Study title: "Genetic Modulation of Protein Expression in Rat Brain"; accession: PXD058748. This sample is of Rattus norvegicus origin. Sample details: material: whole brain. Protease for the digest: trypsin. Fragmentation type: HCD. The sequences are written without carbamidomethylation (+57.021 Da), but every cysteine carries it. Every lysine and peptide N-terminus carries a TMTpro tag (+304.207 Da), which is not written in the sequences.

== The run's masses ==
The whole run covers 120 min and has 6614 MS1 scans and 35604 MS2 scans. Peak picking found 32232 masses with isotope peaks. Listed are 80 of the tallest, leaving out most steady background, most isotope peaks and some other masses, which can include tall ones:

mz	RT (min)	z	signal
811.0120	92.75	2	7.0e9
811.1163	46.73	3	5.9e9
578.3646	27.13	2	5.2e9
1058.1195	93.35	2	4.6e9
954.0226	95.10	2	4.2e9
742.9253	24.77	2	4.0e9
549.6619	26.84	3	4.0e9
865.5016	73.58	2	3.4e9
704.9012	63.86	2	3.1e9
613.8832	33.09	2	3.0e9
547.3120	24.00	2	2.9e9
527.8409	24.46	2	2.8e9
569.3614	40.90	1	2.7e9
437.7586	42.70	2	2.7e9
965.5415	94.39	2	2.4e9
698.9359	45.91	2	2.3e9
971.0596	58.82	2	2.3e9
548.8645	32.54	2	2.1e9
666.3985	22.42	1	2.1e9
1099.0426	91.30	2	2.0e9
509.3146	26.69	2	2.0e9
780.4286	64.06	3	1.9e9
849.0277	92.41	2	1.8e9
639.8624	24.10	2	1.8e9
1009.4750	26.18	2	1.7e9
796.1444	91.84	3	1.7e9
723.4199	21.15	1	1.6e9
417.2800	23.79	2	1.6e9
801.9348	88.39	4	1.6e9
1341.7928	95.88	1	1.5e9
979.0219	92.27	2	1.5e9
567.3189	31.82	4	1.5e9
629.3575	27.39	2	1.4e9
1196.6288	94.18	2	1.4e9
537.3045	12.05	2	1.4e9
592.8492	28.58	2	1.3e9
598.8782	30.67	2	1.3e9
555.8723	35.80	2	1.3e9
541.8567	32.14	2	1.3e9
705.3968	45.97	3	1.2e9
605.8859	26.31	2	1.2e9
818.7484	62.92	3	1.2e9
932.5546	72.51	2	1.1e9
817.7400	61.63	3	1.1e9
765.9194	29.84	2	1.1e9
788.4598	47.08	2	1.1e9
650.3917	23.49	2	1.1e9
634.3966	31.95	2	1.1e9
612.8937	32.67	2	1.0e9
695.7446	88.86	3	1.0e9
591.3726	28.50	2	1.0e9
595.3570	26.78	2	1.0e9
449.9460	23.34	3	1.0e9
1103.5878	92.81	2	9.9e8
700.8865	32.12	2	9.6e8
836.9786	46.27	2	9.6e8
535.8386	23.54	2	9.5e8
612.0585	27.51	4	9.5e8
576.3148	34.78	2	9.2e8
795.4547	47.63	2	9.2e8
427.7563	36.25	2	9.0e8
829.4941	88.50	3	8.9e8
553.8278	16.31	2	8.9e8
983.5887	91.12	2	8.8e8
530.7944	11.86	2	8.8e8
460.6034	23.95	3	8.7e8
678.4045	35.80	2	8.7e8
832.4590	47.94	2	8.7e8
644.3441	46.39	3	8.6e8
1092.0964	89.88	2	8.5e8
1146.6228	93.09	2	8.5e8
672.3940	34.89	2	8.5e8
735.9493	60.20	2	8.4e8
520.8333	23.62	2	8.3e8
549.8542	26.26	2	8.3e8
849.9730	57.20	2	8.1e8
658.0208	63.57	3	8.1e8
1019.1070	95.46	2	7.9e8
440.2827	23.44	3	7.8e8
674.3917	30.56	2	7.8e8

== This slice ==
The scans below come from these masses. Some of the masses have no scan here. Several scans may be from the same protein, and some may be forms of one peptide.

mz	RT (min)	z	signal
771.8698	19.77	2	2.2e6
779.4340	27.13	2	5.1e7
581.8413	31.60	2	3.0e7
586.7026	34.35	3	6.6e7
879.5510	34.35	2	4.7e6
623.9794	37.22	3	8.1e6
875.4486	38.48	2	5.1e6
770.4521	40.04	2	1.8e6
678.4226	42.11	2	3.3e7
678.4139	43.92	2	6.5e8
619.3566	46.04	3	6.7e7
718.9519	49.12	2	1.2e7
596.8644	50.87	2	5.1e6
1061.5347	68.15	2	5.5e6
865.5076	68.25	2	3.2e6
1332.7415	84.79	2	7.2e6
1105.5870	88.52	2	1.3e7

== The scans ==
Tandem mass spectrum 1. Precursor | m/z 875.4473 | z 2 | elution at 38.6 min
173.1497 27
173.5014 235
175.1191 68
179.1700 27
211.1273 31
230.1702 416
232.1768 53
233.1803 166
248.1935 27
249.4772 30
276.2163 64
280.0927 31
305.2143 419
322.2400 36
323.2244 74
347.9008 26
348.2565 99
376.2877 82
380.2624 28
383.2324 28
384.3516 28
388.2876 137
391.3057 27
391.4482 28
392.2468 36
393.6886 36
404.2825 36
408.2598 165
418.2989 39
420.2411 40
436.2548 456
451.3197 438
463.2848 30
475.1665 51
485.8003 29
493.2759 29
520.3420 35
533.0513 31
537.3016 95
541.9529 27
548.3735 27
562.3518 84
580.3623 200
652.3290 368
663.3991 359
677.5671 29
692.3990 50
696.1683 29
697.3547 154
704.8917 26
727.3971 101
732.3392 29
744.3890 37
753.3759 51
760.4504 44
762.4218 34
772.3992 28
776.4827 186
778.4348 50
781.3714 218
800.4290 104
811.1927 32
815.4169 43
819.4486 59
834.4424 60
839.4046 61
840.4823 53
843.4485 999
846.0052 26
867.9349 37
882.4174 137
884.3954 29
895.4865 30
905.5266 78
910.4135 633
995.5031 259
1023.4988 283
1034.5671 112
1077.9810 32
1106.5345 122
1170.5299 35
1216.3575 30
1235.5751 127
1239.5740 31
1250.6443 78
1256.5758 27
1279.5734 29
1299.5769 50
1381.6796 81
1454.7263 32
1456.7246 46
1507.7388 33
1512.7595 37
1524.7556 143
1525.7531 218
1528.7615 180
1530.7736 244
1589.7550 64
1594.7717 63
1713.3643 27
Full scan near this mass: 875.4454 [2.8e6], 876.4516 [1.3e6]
Top candidate: MTDEEIM[Oxidation]EK (99%)
Protein: Serine/threonine-protein kinase PAK 2 (Pak2, Q64303)
Identified fragments: {"305.21": "cleaved tag", "408.26": "a1", "436.25": "b1", "451.32": "y1", "475.17": "int(TDEE)", "537.30": "b2", "562.35": "y2-H2O", "580.36": "y2", "652.33": "b3", "663.40": "y3-CH4SO", "727.40": "y3", "753.38": "a4", "776.48": "y4-CH4SO", "781.37": "b4", "840.48": "y4", "843.45": "parent-CH4SO²⁺", "882.42": "a5", "905.53": "y5-CH4SO", "910.41": "b5", "995.50": "a6", "1023.50": "b6", "1034.57": "y6-CH4SO", "1106.53": "b7-CH4SO", "1170.53": "b7", "1235.58": "b8-CH4SO", "1250.64": "y8-CH4SO", "1299.58": "b8"}

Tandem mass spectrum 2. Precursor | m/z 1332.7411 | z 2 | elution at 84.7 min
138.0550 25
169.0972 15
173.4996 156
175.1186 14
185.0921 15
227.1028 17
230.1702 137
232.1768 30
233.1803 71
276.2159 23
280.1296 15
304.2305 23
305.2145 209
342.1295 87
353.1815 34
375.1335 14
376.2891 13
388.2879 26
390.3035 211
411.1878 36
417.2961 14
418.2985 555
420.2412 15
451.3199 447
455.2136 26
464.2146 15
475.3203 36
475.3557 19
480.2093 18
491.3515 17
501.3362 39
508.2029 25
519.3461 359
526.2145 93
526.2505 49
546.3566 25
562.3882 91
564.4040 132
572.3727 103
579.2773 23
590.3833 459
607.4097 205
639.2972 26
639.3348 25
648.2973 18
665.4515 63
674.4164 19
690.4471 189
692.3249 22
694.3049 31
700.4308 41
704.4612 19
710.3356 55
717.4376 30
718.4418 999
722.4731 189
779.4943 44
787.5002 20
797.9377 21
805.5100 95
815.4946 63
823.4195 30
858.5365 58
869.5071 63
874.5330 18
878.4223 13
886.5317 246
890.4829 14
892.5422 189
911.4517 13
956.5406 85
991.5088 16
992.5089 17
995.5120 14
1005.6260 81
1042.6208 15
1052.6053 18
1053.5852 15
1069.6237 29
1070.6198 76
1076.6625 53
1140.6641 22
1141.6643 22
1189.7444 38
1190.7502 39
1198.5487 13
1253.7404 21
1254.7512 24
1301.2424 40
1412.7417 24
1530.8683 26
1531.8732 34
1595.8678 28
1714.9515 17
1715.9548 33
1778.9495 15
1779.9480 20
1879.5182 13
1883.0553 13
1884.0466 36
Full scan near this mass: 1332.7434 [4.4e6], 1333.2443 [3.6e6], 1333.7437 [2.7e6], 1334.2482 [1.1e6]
Top candidate: LTAQPAPSPEDLALSM[Oxidation]GTIK (99%)
Protein: Murinoglobulin-1 (Mug1, Q03626) (or a close relative)
Identified fragments: {"169.10": "int(PA)", "185.09": "int(PS)", "227.10": "int(PE)", "305.21": "cleaved tag", "342.13": "int(PED)", "353.18": "int(PAPS)", "390.30": "a1", "411.19": "int(PSPE)", "418.30": "b1", "451.32": "y1", "455.21": "int(PEDL)", "491.35": "a2", "501.34": "b2-H2O", "519.35": "b2", "526.21": "int(PSPED)", "526.25": "int(PEDLA)", "562.39": "a3", "564.40": "y2", "572.37": "b3-H2O", "579.28": "int(PAPSPE)", "590.38": "b3", "639.30": "int(PSPEDL)", "639.33": "int(PEDLAL)", "665.45": "y3", "690.45": "a4", "700.43": "b4-H2O", "704.46": "y4-H2O", "718.44": "b4", "722.47": "y4", "787.50": "a5", "797.94": "y12²⁺", "805.51": "y5-CH4SO", "815.49": "b5", "858.54": "a6", "869.51": "y5", "886.53": "b6", "892.54": "y6-CH4SO", "956.54": "y6", "1005.63": "y7-CH4SO", "1042.62": "a8", "1052.61": "b8-H2O", "1053.59": "b8-NH3", "1069.62": "y7", "1070.62": "b8", "1076.66": "y8-CH4SO", "1140.66": "y8", "1141.66": "y8 13C", "1189.74": "y9-CH4SO", "1190.75": "y9-CH4SO 13C", "1253.74": "y9", "1254.75": "y9 13C", "1530.87": "y12-CH4SO", "1531.87": "y12-CH4SO 13C", "1595.87": "b13", "1714.95": "y14-CH4SO", "1715.95": "y14-CH4SO 13C", "1778.95": "y14", "1779.95": "y14 13C", "1883.06": "y16-CH4SO"}

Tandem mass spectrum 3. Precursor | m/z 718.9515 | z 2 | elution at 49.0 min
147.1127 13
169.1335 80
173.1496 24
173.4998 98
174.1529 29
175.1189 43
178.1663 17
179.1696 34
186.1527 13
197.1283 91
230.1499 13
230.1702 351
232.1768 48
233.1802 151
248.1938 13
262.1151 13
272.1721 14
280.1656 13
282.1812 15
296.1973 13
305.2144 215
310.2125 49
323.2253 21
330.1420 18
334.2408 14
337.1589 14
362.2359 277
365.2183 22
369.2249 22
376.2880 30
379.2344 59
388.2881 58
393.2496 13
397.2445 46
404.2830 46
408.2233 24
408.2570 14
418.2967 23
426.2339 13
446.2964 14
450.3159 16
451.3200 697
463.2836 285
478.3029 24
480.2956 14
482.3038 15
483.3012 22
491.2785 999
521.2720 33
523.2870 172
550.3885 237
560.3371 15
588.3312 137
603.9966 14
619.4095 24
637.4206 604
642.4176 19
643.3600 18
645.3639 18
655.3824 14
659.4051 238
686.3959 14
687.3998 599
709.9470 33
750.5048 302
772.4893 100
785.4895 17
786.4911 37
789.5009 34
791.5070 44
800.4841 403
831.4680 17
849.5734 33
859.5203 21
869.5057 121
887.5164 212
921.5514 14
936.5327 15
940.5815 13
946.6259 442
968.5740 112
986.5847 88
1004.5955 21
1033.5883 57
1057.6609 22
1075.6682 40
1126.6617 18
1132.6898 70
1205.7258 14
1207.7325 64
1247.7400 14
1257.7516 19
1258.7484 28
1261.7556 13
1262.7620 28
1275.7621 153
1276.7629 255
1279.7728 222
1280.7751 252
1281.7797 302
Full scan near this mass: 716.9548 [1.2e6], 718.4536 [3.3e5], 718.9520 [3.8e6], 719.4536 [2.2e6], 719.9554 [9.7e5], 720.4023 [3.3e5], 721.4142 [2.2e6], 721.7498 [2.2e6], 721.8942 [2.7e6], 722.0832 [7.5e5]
Top candidate: GEPVISVK (99%)
Protein: Scaffold attachment factor B2 (Safb2, A0A8I6AJV7)
Identified fragments: {"169.13": "int(PV-CO)", "197.13": "int(PV)", "305.21": "cleaved tag", "310.21": "int(PVI)", "334.24": "a1", "362.24": "b1", "397.24": "int(PVIS)", "451.32": "y1", "463.28": "a2", "491.28": "b2", "550.39": "y2", "560.34": "a3", "588.33": "b3", "619.41": "y3-H2O", "637.42": "y3", "659.41": "a4", "687.40": "b4", "709.95": "parent-H2O²⁺", "750.50": "y4", "772.49": "a5", "800.48": "b5", "849.57": "y5", "859.52": "a6", "869.51": "b6-H2O", "887.52": "b6", "946.63": "y6", "968.57": "b7-H2O", "986.58": "b7", "1057.66": "y7-H2O", "1075.67": "y7"}

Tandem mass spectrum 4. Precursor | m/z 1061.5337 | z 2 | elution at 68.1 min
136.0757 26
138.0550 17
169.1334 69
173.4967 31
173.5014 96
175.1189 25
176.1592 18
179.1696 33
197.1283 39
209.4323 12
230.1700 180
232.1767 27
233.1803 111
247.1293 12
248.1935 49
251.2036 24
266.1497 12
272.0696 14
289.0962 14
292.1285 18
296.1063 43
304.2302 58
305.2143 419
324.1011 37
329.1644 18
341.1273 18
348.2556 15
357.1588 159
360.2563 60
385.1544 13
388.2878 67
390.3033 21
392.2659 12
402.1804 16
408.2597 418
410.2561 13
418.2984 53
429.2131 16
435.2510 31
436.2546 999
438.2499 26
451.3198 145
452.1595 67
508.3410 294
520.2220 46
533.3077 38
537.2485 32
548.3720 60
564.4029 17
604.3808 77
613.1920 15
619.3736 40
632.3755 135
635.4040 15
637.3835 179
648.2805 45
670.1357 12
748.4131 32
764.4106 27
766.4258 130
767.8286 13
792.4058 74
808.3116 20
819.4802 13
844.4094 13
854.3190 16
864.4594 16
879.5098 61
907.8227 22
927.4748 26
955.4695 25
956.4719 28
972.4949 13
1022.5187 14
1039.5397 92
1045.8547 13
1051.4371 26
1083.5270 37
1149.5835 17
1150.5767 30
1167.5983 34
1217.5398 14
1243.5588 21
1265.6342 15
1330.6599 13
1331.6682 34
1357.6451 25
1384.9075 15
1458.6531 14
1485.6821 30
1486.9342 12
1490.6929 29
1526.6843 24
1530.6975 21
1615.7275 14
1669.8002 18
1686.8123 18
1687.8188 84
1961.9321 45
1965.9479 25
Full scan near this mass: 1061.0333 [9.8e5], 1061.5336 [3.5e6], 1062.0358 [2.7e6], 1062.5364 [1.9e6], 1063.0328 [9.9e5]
Top candidate: MPVCYQCLEEGK (99%)
Protein: E3 ubiquitin-protein ligase TRIM9 (Trim9, Q91ZY8)
Identified fragments: {"136.08": "Imm-Y", "169.13": "int(PV-CO)", "197.13": "int(PV)", "289.10": "int(QC)", "292.13": "int(YQ)", "296.11": "int(CY-CO)", "305.21": "cleaved tag", "324.10": "int(CY)", "357.16": "int(PVC)", "402.18": "int(QCL)", "408.26": "a1", "436.25": "b1", "451.32": "y1", "452.16": "int(CYQ)", "508.34": "y2", "520.22": "int(PVCY)", "533.31": "b2", "604.38": "a3", "619.37": "y3-H2O", "632.38": "b3", "637.38": "y3", "648.28": "int(PVCYQ)", "748.41": "y4-H2O", "764.41": "a4", "766.43": "y4", "792.41": "b4", "808.31": "int(PVCYQC)", "879.51": "y5", "927.47": "a5", "955.47": "b5", "956.47": "b5 13C", "1022.52": "y6-NH3", "1039.54": "y6", "1083.53": "b6", "1149.58": "y7-H2O", "1150.58": "y7-NH3", "1167.60": "y7", "1243.56": "b7", "1330.66": "y8", "1485.68": "b9", "1490.69": "y9", "1669.80": "y11-NH3", "1686.81": "y11"}

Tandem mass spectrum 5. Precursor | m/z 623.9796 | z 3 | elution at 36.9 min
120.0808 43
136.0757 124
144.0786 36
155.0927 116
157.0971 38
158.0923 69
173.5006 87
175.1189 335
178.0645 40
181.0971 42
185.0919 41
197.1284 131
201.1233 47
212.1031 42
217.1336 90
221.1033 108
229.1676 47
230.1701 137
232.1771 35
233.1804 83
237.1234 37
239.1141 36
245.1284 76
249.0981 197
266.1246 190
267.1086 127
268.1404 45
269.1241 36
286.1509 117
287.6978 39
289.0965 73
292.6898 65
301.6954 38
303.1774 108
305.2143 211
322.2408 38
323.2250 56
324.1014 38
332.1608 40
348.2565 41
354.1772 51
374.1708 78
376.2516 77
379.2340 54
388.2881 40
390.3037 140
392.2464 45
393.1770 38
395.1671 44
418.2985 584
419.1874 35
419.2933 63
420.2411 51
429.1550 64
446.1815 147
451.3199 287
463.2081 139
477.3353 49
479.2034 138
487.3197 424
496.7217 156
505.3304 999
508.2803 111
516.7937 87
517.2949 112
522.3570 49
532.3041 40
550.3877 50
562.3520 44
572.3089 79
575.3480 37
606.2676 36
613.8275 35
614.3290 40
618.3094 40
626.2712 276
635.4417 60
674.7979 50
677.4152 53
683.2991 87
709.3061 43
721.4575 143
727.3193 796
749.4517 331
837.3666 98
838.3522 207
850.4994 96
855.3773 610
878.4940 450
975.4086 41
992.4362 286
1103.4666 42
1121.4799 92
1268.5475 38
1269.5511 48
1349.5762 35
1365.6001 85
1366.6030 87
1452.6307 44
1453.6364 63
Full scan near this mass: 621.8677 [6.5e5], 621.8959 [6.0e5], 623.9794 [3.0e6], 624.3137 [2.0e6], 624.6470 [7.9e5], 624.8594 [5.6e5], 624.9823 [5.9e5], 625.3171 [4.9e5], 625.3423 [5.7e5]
Top candidate: ISPFEHQTYCQR (99%)
Protein: Mitogen-activated protein kinase 1 (Mapk1, P63086) (or a close relative)
Identified fragments: {"120.08": "Imm-F", "136.08": "Imm-Y", "157.10": "int(SP-CO)", "158.09": "y1-NH3", "175.12": "y1", "185.09": "int(SP)", "217.13": "int(PF-CO)", "239.11": "int(EH-CO)", "245.13": "int(PF)", "249.10": "int(EH-H2O)", "266.12": "int(HQ)", "267.11": "int(EH)", "286.15": "y2-NH3", "289.10": "int(CQ)", "303.18": "y2", "305.21": "cleaved tag", "324.10": "int(YC)", "332.16": "int(SPF)", "374.17": "int(PFE)", "390.30": "a1", "393.18": "int(QTY)", "395.17": "int(EHQ)", "418.30": "b1", "419.19": "y6-H2O²⁺", "446.18": "y3-NH3", "463.21": "y3", "477.34": "a2", "487.32": "b2-H2O", "496.72": "y7²⁺", "505.33": "b2", "508.28": "b6²⁺", "572.31": "b7²⁺", "613.83": "b8-H2O²⁺", "614.33": "b8-H2O²⁺ 13C", "618.31": "parent-NH3³⁺", "626.27": "y4", "683.30": "y10²⁺", "709.31": "y5-H2O", "721.46": "a4", "727.32": "y5", "749.45": "b4", "837.37": "y6-H2O", "838.35": "y6-NH3", "850.50": "a5", "855.38": "y6", "878.49": "b5", "975.41": "y7-NH3", "992.44": "y7", "1103.47": "y8-H2O", "1121.48": "y8", "1268.55": "y9", "1269.55": "y9 13C", "1365.60": "y10", "1366.60": "y10 13C", "1452.63": "y11", "1453.64": "y11 13C"}

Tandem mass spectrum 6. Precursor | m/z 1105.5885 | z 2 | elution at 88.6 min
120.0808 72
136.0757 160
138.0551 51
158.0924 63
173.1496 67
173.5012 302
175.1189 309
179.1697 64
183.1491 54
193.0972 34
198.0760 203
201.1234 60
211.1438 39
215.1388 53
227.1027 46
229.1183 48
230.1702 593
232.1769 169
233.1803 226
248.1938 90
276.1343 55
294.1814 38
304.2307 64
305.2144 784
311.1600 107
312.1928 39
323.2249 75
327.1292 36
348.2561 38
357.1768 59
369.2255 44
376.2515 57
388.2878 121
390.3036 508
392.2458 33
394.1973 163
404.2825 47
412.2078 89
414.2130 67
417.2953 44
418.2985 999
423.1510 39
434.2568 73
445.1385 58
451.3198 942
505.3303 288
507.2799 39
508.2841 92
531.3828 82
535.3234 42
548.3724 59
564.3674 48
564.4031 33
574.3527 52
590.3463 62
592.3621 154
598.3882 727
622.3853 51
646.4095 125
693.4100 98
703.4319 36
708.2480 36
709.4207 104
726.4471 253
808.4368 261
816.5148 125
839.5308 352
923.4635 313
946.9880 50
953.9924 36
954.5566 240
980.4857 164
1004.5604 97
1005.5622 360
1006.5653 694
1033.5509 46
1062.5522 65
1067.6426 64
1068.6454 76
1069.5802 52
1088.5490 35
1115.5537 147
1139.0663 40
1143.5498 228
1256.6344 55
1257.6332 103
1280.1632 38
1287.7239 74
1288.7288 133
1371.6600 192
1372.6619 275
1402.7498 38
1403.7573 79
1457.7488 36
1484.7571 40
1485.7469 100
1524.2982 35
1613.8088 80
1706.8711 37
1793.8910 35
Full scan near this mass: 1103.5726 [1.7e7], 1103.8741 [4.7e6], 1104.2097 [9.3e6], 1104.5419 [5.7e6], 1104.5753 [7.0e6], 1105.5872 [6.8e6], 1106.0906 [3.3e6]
Top candidate: LSSTDDGYIDLQFK (90%)
Protein: Transmembrane protein 230 (Tmem230, Q5BJP5)
Identified fragments: {"120.08": "Imm-F", "136.08": "Imm-Y", "201.12": "int(ID-CO)", "229.12": "int(ID)", "276.13": "int(QF)", "305.21": "cleaved tag", "357.18": "int(DLQ)", "390.30": "a1", "418.30": "b1", "451.32": "y1", "505.33": "b2", "564.37": "a3", "574.35": "b3-H2O", "592.36": "b3", "598.39": "y2", "693.41": "b4", "709.42": "y3-NH3", "726.45": "y3", "808.44": "b5", "839.53": "y4", "923.46": "b6", "954.56": "y5", "980.49": "b7", "1067.64": "y6", "1068.65": "y6 13C", "1115.55": "a8", "1143.55": "b8", "1256.63": "b9", "1287.72": "y8", "1371.66": "b10", "1372.66": "b10 13C", "1402.75": "y9"}

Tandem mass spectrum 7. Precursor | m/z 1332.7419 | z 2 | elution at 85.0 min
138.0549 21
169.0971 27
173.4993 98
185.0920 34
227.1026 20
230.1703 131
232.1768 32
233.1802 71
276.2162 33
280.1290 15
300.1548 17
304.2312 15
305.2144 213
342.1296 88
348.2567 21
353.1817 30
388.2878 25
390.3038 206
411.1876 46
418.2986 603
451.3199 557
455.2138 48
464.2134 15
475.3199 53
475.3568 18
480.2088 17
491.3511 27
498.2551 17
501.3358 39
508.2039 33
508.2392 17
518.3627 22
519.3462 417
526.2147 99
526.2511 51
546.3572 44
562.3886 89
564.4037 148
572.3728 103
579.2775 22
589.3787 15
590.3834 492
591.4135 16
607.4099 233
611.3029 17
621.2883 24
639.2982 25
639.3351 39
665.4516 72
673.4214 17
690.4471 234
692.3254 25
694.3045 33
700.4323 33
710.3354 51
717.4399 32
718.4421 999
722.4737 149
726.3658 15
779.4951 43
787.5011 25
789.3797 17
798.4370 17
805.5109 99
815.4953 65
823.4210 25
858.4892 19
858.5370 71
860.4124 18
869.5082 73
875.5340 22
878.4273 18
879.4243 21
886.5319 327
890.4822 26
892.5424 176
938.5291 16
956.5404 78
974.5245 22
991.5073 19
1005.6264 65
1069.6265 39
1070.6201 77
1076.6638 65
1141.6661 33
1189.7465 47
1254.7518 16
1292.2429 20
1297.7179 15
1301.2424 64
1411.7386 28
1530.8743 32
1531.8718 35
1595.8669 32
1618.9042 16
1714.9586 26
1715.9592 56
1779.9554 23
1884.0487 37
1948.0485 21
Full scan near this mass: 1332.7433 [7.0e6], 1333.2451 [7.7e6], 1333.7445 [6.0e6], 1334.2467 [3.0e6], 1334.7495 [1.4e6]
The same precursor as scan 2 and at about the same time. The peaks in common include that scan's b13, y1, y2, y3, y4, y5, y6 and y7.
Top candidate: LTAQPAPSPEDLALSM[Oxidation]GTIK (99%)
Protein: Murinoglobulin-1 (Mug1, Q03626) (or a close relative)
Identified fragments: {"169.10": "int(PA)", "185.09": "int(PS)", "227.10": "int(PE)", "300.15": "int(DLA)", "305.21": "cleaved tag", "342.13": "int(PED)", "353.18": "int(PAPS)", "390.30": "a1", "411.19": "int(PSPE)", "418.30": "b1", "451.32": "y1", "455.21": "int(PEDL)", "491.35": "a2", "501.34": "b2-H2O", "519.35": "b2", "526.21": "int(PSPED)", "526.25": "int(PEDLA)", "562.39": "a3", "564.40": "y2", "572.37": "b3-H2O", "579.28": "int(PAPSPE)", "590.38": "b3", "639.30": "int(PSPEDL)", "639.34": "int(PEDLAL)", "665.45": "y3", "690.45": "a4", "700.43": "b4-H2O", "718.44": "b4", "722.47": "y4", "787.50": "a5", "805.51": "y5-CH4SO", "815.50": "b5", "858.54": "a6", "869.51": "y5", "886.53": "b6", "892.54": "y6-CH4SO", "938.53": "y6-H2O", "956.54": "y6", "1005.63": "y7-CH4SO", "1069.63": "y7", "1070.62": "b8", "1076.66": "y8-CH4SO", "1189.75": "y9-CH4SO", "1411.74": "b11", "1530.87": "y12-CH4SO", "1531.87": "y12-CH4SO 13C", "1595.87": "b13", "1714.96": "y14-CH4SO"}

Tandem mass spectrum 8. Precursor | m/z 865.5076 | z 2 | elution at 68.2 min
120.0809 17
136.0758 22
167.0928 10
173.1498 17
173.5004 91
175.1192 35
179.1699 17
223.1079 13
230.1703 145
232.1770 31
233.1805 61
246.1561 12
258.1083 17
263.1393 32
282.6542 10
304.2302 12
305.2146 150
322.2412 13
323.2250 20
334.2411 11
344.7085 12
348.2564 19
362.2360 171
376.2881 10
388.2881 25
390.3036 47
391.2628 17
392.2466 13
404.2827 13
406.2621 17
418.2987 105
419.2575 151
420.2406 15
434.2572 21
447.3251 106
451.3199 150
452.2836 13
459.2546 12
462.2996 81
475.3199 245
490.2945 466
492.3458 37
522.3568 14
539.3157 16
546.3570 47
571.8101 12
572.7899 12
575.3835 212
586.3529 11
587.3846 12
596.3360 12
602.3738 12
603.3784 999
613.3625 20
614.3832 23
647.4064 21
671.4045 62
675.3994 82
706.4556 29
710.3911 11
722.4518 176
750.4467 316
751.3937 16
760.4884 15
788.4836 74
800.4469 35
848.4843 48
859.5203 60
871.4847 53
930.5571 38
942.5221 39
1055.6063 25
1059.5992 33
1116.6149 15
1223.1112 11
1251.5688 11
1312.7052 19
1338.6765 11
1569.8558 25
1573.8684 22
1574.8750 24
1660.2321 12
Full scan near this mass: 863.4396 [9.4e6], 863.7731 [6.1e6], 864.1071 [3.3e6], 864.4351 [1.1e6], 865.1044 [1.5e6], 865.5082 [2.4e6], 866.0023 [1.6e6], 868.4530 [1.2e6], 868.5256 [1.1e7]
Top candidate: LQELAAEGYK (90%)
Protein: Polynucleotide kinase 3'-phosphatase (Pnkp, A0A0G2JUH4)
Identified fragments: {"136.08": "Imm-Y", "305.21": "cleaved tag", "390.30": "a1", "418.30": "b1", "451.32": "y1", "546.36": "b2", "614.38": "y2", "647.41": "a3", "671.40": "y3", "675.40": "b3", "760.49": "a4", "788.48": "b4", "800.45": "y4", "859.52": "b5", "871.48": "y5", "930.56": "b6", "942.52": "y6", "1055.61": "y7", "1059.60": "b7", "1116.61": "b8", "1312.71": "y9"}

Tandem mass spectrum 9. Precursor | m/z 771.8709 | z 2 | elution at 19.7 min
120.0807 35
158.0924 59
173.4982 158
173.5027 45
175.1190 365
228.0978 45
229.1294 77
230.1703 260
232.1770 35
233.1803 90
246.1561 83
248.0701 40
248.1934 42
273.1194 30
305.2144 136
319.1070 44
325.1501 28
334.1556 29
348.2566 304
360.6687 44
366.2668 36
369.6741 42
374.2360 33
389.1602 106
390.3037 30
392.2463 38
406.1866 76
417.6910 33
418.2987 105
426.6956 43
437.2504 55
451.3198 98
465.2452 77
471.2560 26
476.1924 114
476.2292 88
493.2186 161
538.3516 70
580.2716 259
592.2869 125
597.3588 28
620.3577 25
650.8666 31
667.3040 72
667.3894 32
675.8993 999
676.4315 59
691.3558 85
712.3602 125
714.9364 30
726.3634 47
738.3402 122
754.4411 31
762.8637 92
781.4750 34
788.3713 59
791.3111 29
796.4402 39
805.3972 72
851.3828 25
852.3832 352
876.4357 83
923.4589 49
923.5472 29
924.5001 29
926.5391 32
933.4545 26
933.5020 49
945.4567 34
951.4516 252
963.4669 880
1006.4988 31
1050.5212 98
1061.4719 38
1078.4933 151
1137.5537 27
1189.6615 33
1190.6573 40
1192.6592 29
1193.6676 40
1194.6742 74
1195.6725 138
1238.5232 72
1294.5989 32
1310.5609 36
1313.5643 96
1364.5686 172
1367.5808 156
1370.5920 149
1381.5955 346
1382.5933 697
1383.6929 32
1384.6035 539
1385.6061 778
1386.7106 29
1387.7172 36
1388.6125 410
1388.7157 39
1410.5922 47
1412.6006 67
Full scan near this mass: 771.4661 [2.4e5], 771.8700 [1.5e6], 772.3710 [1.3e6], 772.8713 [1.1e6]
Top candidate: CDSANVVSCAR (99%)
Protein: Integrin beta (Itgb8, A0ABK0L719)
Identified fragments: {"158.09": "y1-NH3", "175.12": "y1", "229.13": "y2-NH3", "246.16": "y2", "273.12": "int(SAN)", "305.21": "cleaved tag", "319.11": "int(SCA)", "389.16": "y3-NH3", "406.19": "y3", "437.25": "a1", "465.25": "b1", "476.19": "y4-NH3", "493.22": "y4", "580.27": "b2", "592.29": "y5", "667.30": "b3", "691.36": "y6", "738.34": "b4", "762.86": "parent-H2O²⁺", "788.37": "y7-NH3", "805.40": "y7", "852.38": "b5", "876.44": "y8", "923.46": "a6", "945.46": "y9-H2O", "951.45": "b6", "963.47": "y9", "1050.52": "b7", "1061.47": "y10-NH3", "1078.49": "y10", "1137.55": "b8"}
Probably mixed in: SVEQEESK, charge 2, m/z 772.43; its peaks: y1 451.32, y2 538.35, b3 620.36, y3 667.39, y4 796.44, y5 924.50, b6 1006.50

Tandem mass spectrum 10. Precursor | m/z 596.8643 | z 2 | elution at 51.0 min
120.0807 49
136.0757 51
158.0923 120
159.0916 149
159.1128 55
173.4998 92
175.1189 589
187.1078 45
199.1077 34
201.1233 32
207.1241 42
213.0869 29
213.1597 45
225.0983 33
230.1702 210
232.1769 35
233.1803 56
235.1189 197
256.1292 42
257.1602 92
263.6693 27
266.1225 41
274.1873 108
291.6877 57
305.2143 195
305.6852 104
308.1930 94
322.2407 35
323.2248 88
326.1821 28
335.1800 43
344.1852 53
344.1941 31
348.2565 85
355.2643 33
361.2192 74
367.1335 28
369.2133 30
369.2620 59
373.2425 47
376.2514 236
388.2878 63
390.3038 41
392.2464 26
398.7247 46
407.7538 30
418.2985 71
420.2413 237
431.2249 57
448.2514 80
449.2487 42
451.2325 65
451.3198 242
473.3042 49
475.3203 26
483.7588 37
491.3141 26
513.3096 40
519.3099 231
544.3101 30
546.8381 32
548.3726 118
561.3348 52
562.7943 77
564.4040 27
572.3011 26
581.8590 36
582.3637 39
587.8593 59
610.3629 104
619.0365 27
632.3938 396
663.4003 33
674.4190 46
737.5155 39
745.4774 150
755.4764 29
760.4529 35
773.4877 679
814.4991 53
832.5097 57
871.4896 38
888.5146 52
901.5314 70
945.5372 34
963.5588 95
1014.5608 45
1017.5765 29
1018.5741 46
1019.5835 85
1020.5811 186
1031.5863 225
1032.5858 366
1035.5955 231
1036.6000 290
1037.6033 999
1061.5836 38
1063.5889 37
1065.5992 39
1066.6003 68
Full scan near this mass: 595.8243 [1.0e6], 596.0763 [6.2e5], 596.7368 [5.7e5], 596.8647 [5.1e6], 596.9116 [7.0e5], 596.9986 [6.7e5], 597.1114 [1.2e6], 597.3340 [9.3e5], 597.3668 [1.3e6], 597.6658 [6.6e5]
Top candidate: DVLLSSVR (99%)
Protein: Phosducin-like protein 3 (Pdcl3, Q4KLJ8)
Identified fragments: {"158.09": "y1-NH3", "175.12": "y1", "257.16": "y2-NH3", "274.19": "y2", "305.21": "cleaved tag", "344.19": "y3-NH3", "361.22": "y3", "392.25": "a1", "420.24": "b1", "431.22": "y4-NH3", "448.25": "y4", "491.31": "a2", "519.31": "b2", "544.31": "y5-NH3", "561.33": "y5", "587.86": "parent-H2O²⁺", "632.39": "b3", "674.42": "y6", "745.48": "b4", "755.48": "y7-H2O", "773.49": "y7", "814.50": "b5-H2O", "832.51": "b5", "901.53": "b6-H2O"}

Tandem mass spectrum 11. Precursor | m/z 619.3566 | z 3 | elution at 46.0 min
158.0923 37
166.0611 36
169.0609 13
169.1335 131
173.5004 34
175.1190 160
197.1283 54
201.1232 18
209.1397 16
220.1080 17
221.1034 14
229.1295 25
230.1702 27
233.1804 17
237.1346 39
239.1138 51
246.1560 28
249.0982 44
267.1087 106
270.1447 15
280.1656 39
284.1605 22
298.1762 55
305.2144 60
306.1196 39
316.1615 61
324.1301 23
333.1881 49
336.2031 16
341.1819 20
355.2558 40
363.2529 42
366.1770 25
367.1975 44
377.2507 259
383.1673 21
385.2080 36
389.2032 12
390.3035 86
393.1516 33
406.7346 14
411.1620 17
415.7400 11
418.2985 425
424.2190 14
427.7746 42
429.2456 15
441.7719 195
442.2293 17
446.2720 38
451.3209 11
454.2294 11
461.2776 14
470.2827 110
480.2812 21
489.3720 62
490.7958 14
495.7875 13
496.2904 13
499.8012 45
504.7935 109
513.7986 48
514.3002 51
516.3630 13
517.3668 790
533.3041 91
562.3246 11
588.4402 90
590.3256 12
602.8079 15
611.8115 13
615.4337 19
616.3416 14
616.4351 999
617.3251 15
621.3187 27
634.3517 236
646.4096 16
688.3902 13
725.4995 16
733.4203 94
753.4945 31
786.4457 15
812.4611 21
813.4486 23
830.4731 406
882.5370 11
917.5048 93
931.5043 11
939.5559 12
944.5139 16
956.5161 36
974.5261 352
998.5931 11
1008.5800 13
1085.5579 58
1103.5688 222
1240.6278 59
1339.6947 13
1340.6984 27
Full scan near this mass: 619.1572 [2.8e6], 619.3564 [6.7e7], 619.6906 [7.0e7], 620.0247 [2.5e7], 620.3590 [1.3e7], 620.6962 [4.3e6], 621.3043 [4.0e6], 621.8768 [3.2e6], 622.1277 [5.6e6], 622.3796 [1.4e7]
Top candidate: LVVHEGSPVTSISAR (99%)
Protein: WD repeat domain 13 (Wdr13, G3V6Q3)
Identified fragments: {"158.09": "y1-NH3", "169.13": "int(PV-CO)", "175.12": "y1", "197.13": "int(PV)", "201.12": "int(VT)", "209.14": "int(VH-CO)", "229.13": "y2-NH3", "237.13": "int(VH)", "239.11": "int(HE-CO)", "246.16": "y2", "249.10": "int(HE-H2O)", "267.11": "int(HE)", "280.17": "int(PVT-H2O)", "284.16": "int(SPV)", "298.18": "int(PVT)", "305.21": "cleaved tag", "306.12": "int(HEG-H2O)", "316.16": "y3-NH3", "324.13": "int(HEG)", "333.19": "y3", "336.20": "int(VVH)", "341.18": "int(GSPV)", "366.18": "int(VHE)", "377.25": "b4²⁺", "385.21": "int(SPVT)", "389.20": "int(TSIS)", "390.30": "a1", "406.73": "y8-H2O²⁺", "411.16": "int(HEGS)", "415.74": "y8²⁺", "418.30": "b1", "429.25": "y4-NH3", "441.77": "b5²⁺", "446.27": "y4", "461.28": "b6-H2O²⁺", "470.28": "b6²⁺", "489.37": "a2", "504.79": "b7-H2O²⁺", "513.80": "b7²⁺", "514.30": "b7²⁺ 13C", "517.37": "b2", "533.30": "y5", "562.32": "b8²⁺", "588.44": "a3", "611.81": "y12-H2O²⁺", "616.34": "y6-H2O", "616.44": "b3", "617.33": "y6-NH3", "634.35": "y6", "725.50": "a4", "733.42": "y7", "753.49": "b4", "812.46": "y8-H2O", "813.45": "y8-NH3", "830.47": "y8", "882.54": "b5", "917.50": "y9", "939.56": "b6", "956.52": "y10-H2O", "974.53": "y10", "1008.58": "b7-H2O", "1085.56": "y11-H2O", "1103.57": "y11", "1240.63": "y12", "1339.69": "y13"}

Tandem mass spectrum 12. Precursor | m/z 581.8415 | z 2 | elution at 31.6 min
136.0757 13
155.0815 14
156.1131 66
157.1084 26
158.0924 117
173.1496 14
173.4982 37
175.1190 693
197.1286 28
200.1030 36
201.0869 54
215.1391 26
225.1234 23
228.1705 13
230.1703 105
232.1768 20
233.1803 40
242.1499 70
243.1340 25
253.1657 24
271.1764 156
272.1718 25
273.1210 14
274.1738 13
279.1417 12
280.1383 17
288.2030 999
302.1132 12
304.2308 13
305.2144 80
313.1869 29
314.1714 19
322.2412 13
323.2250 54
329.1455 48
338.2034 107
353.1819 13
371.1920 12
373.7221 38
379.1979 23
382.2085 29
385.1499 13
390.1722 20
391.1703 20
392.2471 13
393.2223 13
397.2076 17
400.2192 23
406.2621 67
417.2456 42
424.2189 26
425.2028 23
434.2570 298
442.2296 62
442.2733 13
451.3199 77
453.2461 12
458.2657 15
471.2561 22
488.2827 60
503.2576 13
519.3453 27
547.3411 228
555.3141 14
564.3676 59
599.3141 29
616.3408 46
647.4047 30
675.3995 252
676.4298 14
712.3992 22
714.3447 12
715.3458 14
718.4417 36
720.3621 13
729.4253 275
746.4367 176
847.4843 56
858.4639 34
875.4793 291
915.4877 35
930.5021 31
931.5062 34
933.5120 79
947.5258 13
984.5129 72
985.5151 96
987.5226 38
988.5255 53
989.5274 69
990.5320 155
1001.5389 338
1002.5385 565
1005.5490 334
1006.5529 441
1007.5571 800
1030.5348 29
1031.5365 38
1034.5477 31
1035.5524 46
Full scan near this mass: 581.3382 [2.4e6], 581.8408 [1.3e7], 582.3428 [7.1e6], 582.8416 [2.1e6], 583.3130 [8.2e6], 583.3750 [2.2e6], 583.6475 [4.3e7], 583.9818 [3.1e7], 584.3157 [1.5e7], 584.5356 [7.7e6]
Top candidate: ELQAEIR (60%); ELQAELR (15%); EIQAEIR (15%)
The I/L forms fit the peaks equally well.
Protein: Similar to human chromosome 19 open reading frame 12 (C1h19orf12, D3ZWS2)
Identified fragments (best match): {"157.11": "y1-H2O", "158.09": "y1-NH3", "175.12": "y1", "200.10": "int(QA)", "201.09": "int(AE)", "215.14": "int(EI-CO)", "225.12": "int(EI-H2O)", "242.15": "int(LQ)", "243.13": "int(EI)", "271.18": "y2-NH3", "288.20": "y2", "305.21": "cleaved tag", "313.19": "int(LQA)", "314.17": "int(AEI)", "329.15": "int(QAE)", "400.22": "y3-NH3", "406.26": "a1", "417.25": "y3", "434.26": "b1", "442.23": "int(LQAE)", "471.26": "y4-NH3", "488.28": "y4", "519.35": "a2", "547.34": "b2", "599.31": "y5-NH3", "616.34": "y5", "647.40": "a3", "675.40": "b3", "712.40": "y6-NH3", "718.44": "a4", "729.43": "y6", "746.44": "b4", "847.48": "a5", "875.48": "b5"}

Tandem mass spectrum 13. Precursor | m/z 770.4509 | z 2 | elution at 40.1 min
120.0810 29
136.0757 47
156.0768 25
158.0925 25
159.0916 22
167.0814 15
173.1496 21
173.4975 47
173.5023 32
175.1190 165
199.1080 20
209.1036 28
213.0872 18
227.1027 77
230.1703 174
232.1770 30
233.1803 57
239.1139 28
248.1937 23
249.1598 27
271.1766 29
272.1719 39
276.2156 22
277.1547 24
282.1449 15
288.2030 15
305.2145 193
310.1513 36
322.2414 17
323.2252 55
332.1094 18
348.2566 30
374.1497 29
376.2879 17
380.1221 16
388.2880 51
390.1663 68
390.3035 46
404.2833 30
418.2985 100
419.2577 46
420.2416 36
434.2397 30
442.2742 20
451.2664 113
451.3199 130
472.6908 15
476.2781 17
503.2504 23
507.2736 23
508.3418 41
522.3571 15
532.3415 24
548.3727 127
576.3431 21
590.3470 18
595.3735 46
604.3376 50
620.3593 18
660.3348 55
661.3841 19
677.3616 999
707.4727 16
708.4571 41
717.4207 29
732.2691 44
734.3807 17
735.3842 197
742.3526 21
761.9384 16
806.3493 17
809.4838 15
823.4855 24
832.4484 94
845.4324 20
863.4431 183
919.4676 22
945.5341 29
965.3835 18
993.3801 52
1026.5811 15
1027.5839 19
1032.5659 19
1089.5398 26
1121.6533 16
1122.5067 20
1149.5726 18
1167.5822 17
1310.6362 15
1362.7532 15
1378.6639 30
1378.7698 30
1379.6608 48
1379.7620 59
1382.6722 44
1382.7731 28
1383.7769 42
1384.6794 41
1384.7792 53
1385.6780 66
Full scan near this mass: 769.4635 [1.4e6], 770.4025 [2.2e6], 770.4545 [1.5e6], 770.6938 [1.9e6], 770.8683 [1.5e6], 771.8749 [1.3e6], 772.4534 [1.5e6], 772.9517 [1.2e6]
Top candidate: NGQLDLSGK (90%)
Protein: RCG52996, isoform CRA_a (Tfg, Q6AYR1)
Identified fragments: {"305.21": "cleaved tag", "419.26": "b1", "451.32": "y1", "476.28": "b2", "508.34": "y2", "576.34": "a3", "595.37": "y3", "604.34": "b3", "708.46": "y4", "717.42": "b4", "761.94": "parent-NH3²⁺", "823.49": "y5", "832.45": "b5", "945.53": "b6", "1032.57": "b7", "1121.65": "y8"}

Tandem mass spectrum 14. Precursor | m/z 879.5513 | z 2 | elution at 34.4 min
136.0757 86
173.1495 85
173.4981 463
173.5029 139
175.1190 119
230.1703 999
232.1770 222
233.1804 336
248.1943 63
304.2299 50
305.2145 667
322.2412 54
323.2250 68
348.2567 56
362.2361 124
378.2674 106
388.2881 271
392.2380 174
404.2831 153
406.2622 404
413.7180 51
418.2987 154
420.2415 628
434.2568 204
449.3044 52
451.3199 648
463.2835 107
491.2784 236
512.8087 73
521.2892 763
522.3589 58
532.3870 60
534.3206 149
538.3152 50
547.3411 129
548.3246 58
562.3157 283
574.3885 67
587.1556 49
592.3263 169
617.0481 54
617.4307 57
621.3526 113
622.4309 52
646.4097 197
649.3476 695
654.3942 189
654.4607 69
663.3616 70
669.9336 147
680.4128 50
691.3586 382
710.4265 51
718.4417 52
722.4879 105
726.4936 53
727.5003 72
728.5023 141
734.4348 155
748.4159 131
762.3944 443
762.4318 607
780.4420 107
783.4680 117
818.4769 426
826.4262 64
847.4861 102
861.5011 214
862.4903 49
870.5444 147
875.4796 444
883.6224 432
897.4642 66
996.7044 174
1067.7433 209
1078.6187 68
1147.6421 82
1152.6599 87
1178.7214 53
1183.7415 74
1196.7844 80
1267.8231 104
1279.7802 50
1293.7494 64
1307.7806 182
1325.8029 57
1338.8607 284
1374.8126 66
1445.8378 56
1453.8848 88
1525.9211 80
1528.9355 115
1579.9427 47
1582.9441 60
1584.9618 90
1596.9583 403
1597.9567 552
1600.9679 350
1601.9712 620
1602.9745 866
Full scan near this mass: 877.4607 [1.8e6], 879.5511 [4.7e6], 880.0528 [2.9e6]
Top candidate: DAAEAIKK (99%)
Protein: Isocitrate dehydrogenase [NADP] cytoplasmic (Idh1, P41562)
Identified fragments: {"305.21": "cleaved tag", "420.24": "b1", "451.32": "y1", "463.28": "a2", "491.28": "b2", "534.32": "a3", "562.32": "b3", "617.43": "int(AIK)", "654.39": "b7²⁺", "663.36": "a4", "669.93": "y7²⁺", "691.36": "b4", "762.39": "b5", "847.49": "a6", "870.54": "parent-H2O²⁺", "875.48": "b6", "883.62": "y2", "996.70": "y3", "1067.74": "y4", "1196.78": "y5", "1267.82": "y6", "1279.78": "a7", "1307.78": "b7", "1338.86": "y7"}

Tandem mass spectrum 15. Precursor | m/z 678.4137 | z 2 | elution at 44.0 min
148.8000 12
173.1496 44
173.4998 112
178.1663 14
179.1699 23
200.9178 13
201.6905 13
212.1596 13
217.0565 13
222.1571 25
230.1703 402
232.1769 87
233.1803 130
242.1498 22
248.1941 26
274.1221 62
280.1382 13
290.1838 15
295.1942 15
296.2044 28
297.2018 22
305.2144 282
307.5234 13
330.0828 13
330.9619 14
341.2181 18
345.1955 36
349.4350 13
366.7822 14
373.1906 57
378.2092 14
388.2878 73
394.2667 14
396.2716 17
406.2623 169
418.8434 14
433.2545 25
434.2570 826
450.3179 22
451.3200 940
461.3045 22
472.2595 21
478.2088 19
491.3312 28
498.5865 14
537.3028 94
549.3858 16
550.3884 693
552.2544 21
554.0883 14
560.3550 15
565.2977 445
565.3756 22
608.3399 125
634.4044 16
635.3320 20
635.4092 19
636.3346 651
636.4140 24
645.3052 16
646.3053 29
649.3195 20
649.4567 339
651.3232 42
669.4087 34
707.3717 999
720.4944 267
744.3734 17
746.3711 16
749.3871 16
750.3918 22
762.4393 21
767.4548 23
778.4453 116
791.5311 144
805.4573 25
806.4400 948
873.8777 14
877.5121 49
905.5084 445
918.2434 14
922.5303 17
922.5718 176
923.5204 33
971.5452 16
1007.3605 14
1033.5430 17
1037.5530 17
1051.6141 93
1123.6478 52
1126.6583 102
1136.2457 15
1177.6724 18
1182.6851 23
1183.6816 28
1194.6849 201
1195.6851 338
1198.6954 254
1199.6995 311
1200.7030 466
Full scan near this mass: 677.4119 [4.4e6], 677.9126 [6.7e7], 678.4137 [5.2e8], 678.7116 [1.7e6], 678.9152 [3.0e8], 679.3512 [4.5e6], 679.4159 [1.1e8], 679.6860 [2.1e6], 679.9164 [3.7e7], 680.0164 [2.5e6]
Top candidate: EMAAVVK (99%)
Protein: Aspartate aminotransferase, mitochondrial (Got2, P00507)
Identified fragments: {"242.15": "int(AAV)", "274.12": "int(MAA)", "305.21": "cleaved tag", "341.22": "int(AAVV)", "373.19": "int(MAAV)", "396.27": "y5²⁺", "406.26": "a1", "434.26": "b1", "451.32": "y1", "537.30": "a2", "550.39": "y2", "565.30": "b2", "608.34": "a3", "636.33": "b3", "649.46": "y3", "669.41": "parent-H2O²⁺", "707.37": "b4", "720.49": "y4", "778.45": "a5", "791.53": "y5", "806.44": "b5", "877.51": "a6", "905.51": "b6", "922.57": "y6"}

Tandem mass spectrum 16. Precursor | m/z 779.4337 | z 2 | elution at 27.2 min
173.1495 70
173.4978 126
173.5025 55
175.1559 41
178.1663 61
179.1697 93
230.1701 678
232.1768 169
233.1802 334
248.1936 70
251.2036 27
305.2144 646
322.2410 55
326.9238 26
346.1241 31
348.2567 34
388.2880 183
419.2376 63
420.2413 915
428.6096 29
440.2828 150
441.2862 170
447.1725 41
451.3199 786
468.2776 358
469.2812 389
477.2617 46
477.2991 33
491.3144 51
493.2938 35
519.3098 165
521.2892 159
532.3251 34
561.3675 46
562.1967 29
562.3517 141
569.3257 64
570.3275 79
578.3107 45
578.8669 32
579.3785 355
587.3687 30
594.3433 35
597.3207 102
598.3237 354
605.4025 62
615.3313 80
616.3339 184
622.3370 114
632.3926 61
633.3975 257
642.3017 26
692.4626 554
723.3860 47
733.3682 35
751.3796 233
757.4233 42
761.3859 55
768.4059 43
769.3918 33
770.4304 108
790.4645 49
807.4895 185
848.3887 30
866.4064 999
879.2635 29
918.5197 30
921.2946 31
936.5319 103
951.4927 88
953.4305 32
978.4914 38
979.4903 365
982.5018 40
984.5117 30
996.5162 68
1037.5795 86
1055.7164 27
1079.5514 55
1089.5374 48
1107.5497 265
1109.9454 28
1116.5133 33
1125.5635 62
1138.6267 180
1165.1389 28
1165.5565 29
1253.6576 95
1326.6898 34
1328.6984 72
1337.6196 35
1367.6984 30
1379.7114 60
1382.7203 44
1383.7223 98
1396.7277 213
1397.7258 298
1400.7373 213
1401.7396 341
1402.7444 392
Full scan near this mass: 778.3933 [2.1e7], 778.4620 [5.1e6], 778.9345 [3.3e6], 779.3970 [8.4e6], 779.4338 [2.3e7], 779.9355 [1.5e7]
Top candidate: DTTEDLQK (99%)
Protein: GOLD domain-containing protein (Tmed8, A0ABK0M1P8)
Identified fragments: {"305.21": "cleaved tag", "346.12": "int(TED)", "420.24": "b1", "447.17": "int(TTED)", "451.32": "y1", "493.29": "a2", "521.29": "b2", "561.37": "y2-H2O", "562.35": "y2-NH3", "579.38": "y2", "594.34": "a3", "622.34": "b3", "692.46": "y3", "723.39": "a4", "733.37": "b4-H2O", "751.38": "b4", "770.43": "parent-H2O²⁺", "790.46": "y4-NH3", "807.49": "y4", "848.39": "b5-H2O", "866.41": "b5", "918.52": "y5-H2O", "936.53": "y5", "951.49": "a6", "979.49": "b6", "1037.58": "y6", "1079.55": "a7", "1089.54": "b7-H2O", "1107.55": "b7", "1138.63": "y7"}

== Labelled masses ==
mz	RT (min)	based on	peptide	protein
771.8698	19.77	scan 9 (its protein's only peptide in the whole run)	CDSANVVSCAR	Itgb8 (rests on one peptide)
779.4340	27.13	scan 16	DTTEDLQK	Tmed8
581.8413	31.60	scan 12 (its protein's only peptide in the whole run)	ELQAEIR (I or L uncertain)	C1h19orf12 (rests on one peptide)
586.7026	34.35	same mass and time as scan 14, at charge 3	DAAEAIKK	Idh1
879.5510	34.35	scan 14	DAAEAIKK	Idh1
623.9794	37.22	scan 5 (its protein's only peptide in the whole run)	ISPFEHQTYCQR	Mapk1 (or a close relative) (rests on one peptide)
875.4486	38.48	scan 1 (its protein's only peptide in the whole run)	MTDEEIM[Oxidation]EK	Pak2 (rests on one peptide)
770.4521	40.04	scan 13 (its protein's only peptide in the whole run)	NGQLDLSGK	Tfg (rests on one peptide)
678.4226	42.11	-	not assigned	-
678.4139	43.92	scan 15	EMAAVVK	Got2
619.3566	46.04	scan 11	LVVHEGSPVTSISAR	Wdr13
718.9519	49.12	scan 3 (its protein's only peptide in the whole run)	GEPVISVK	Safb2 (rests on one peptide)
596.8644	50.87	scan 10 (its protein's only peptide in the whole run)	DVLLSSVR	Pdcl3 (rests on one peptide)
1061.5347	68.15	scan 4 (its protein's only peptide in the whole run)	MPVCYQCLEEGK	Trim9 (rests on one peptide)
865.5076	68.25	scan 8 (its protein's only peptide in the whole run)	LQELAAEGYK	Pnkp (rests on one peptide)
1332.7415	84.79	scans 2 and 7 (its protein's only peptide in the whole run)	LTAQPAPSPEDLALSM[Oxidation]GTIK	Mug1 (or a close relative) (rests on one peptide)
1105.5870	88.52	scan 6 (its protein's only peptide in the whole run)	LSSTDDGYIDLQFK	Tmem230 (rests on one peptide)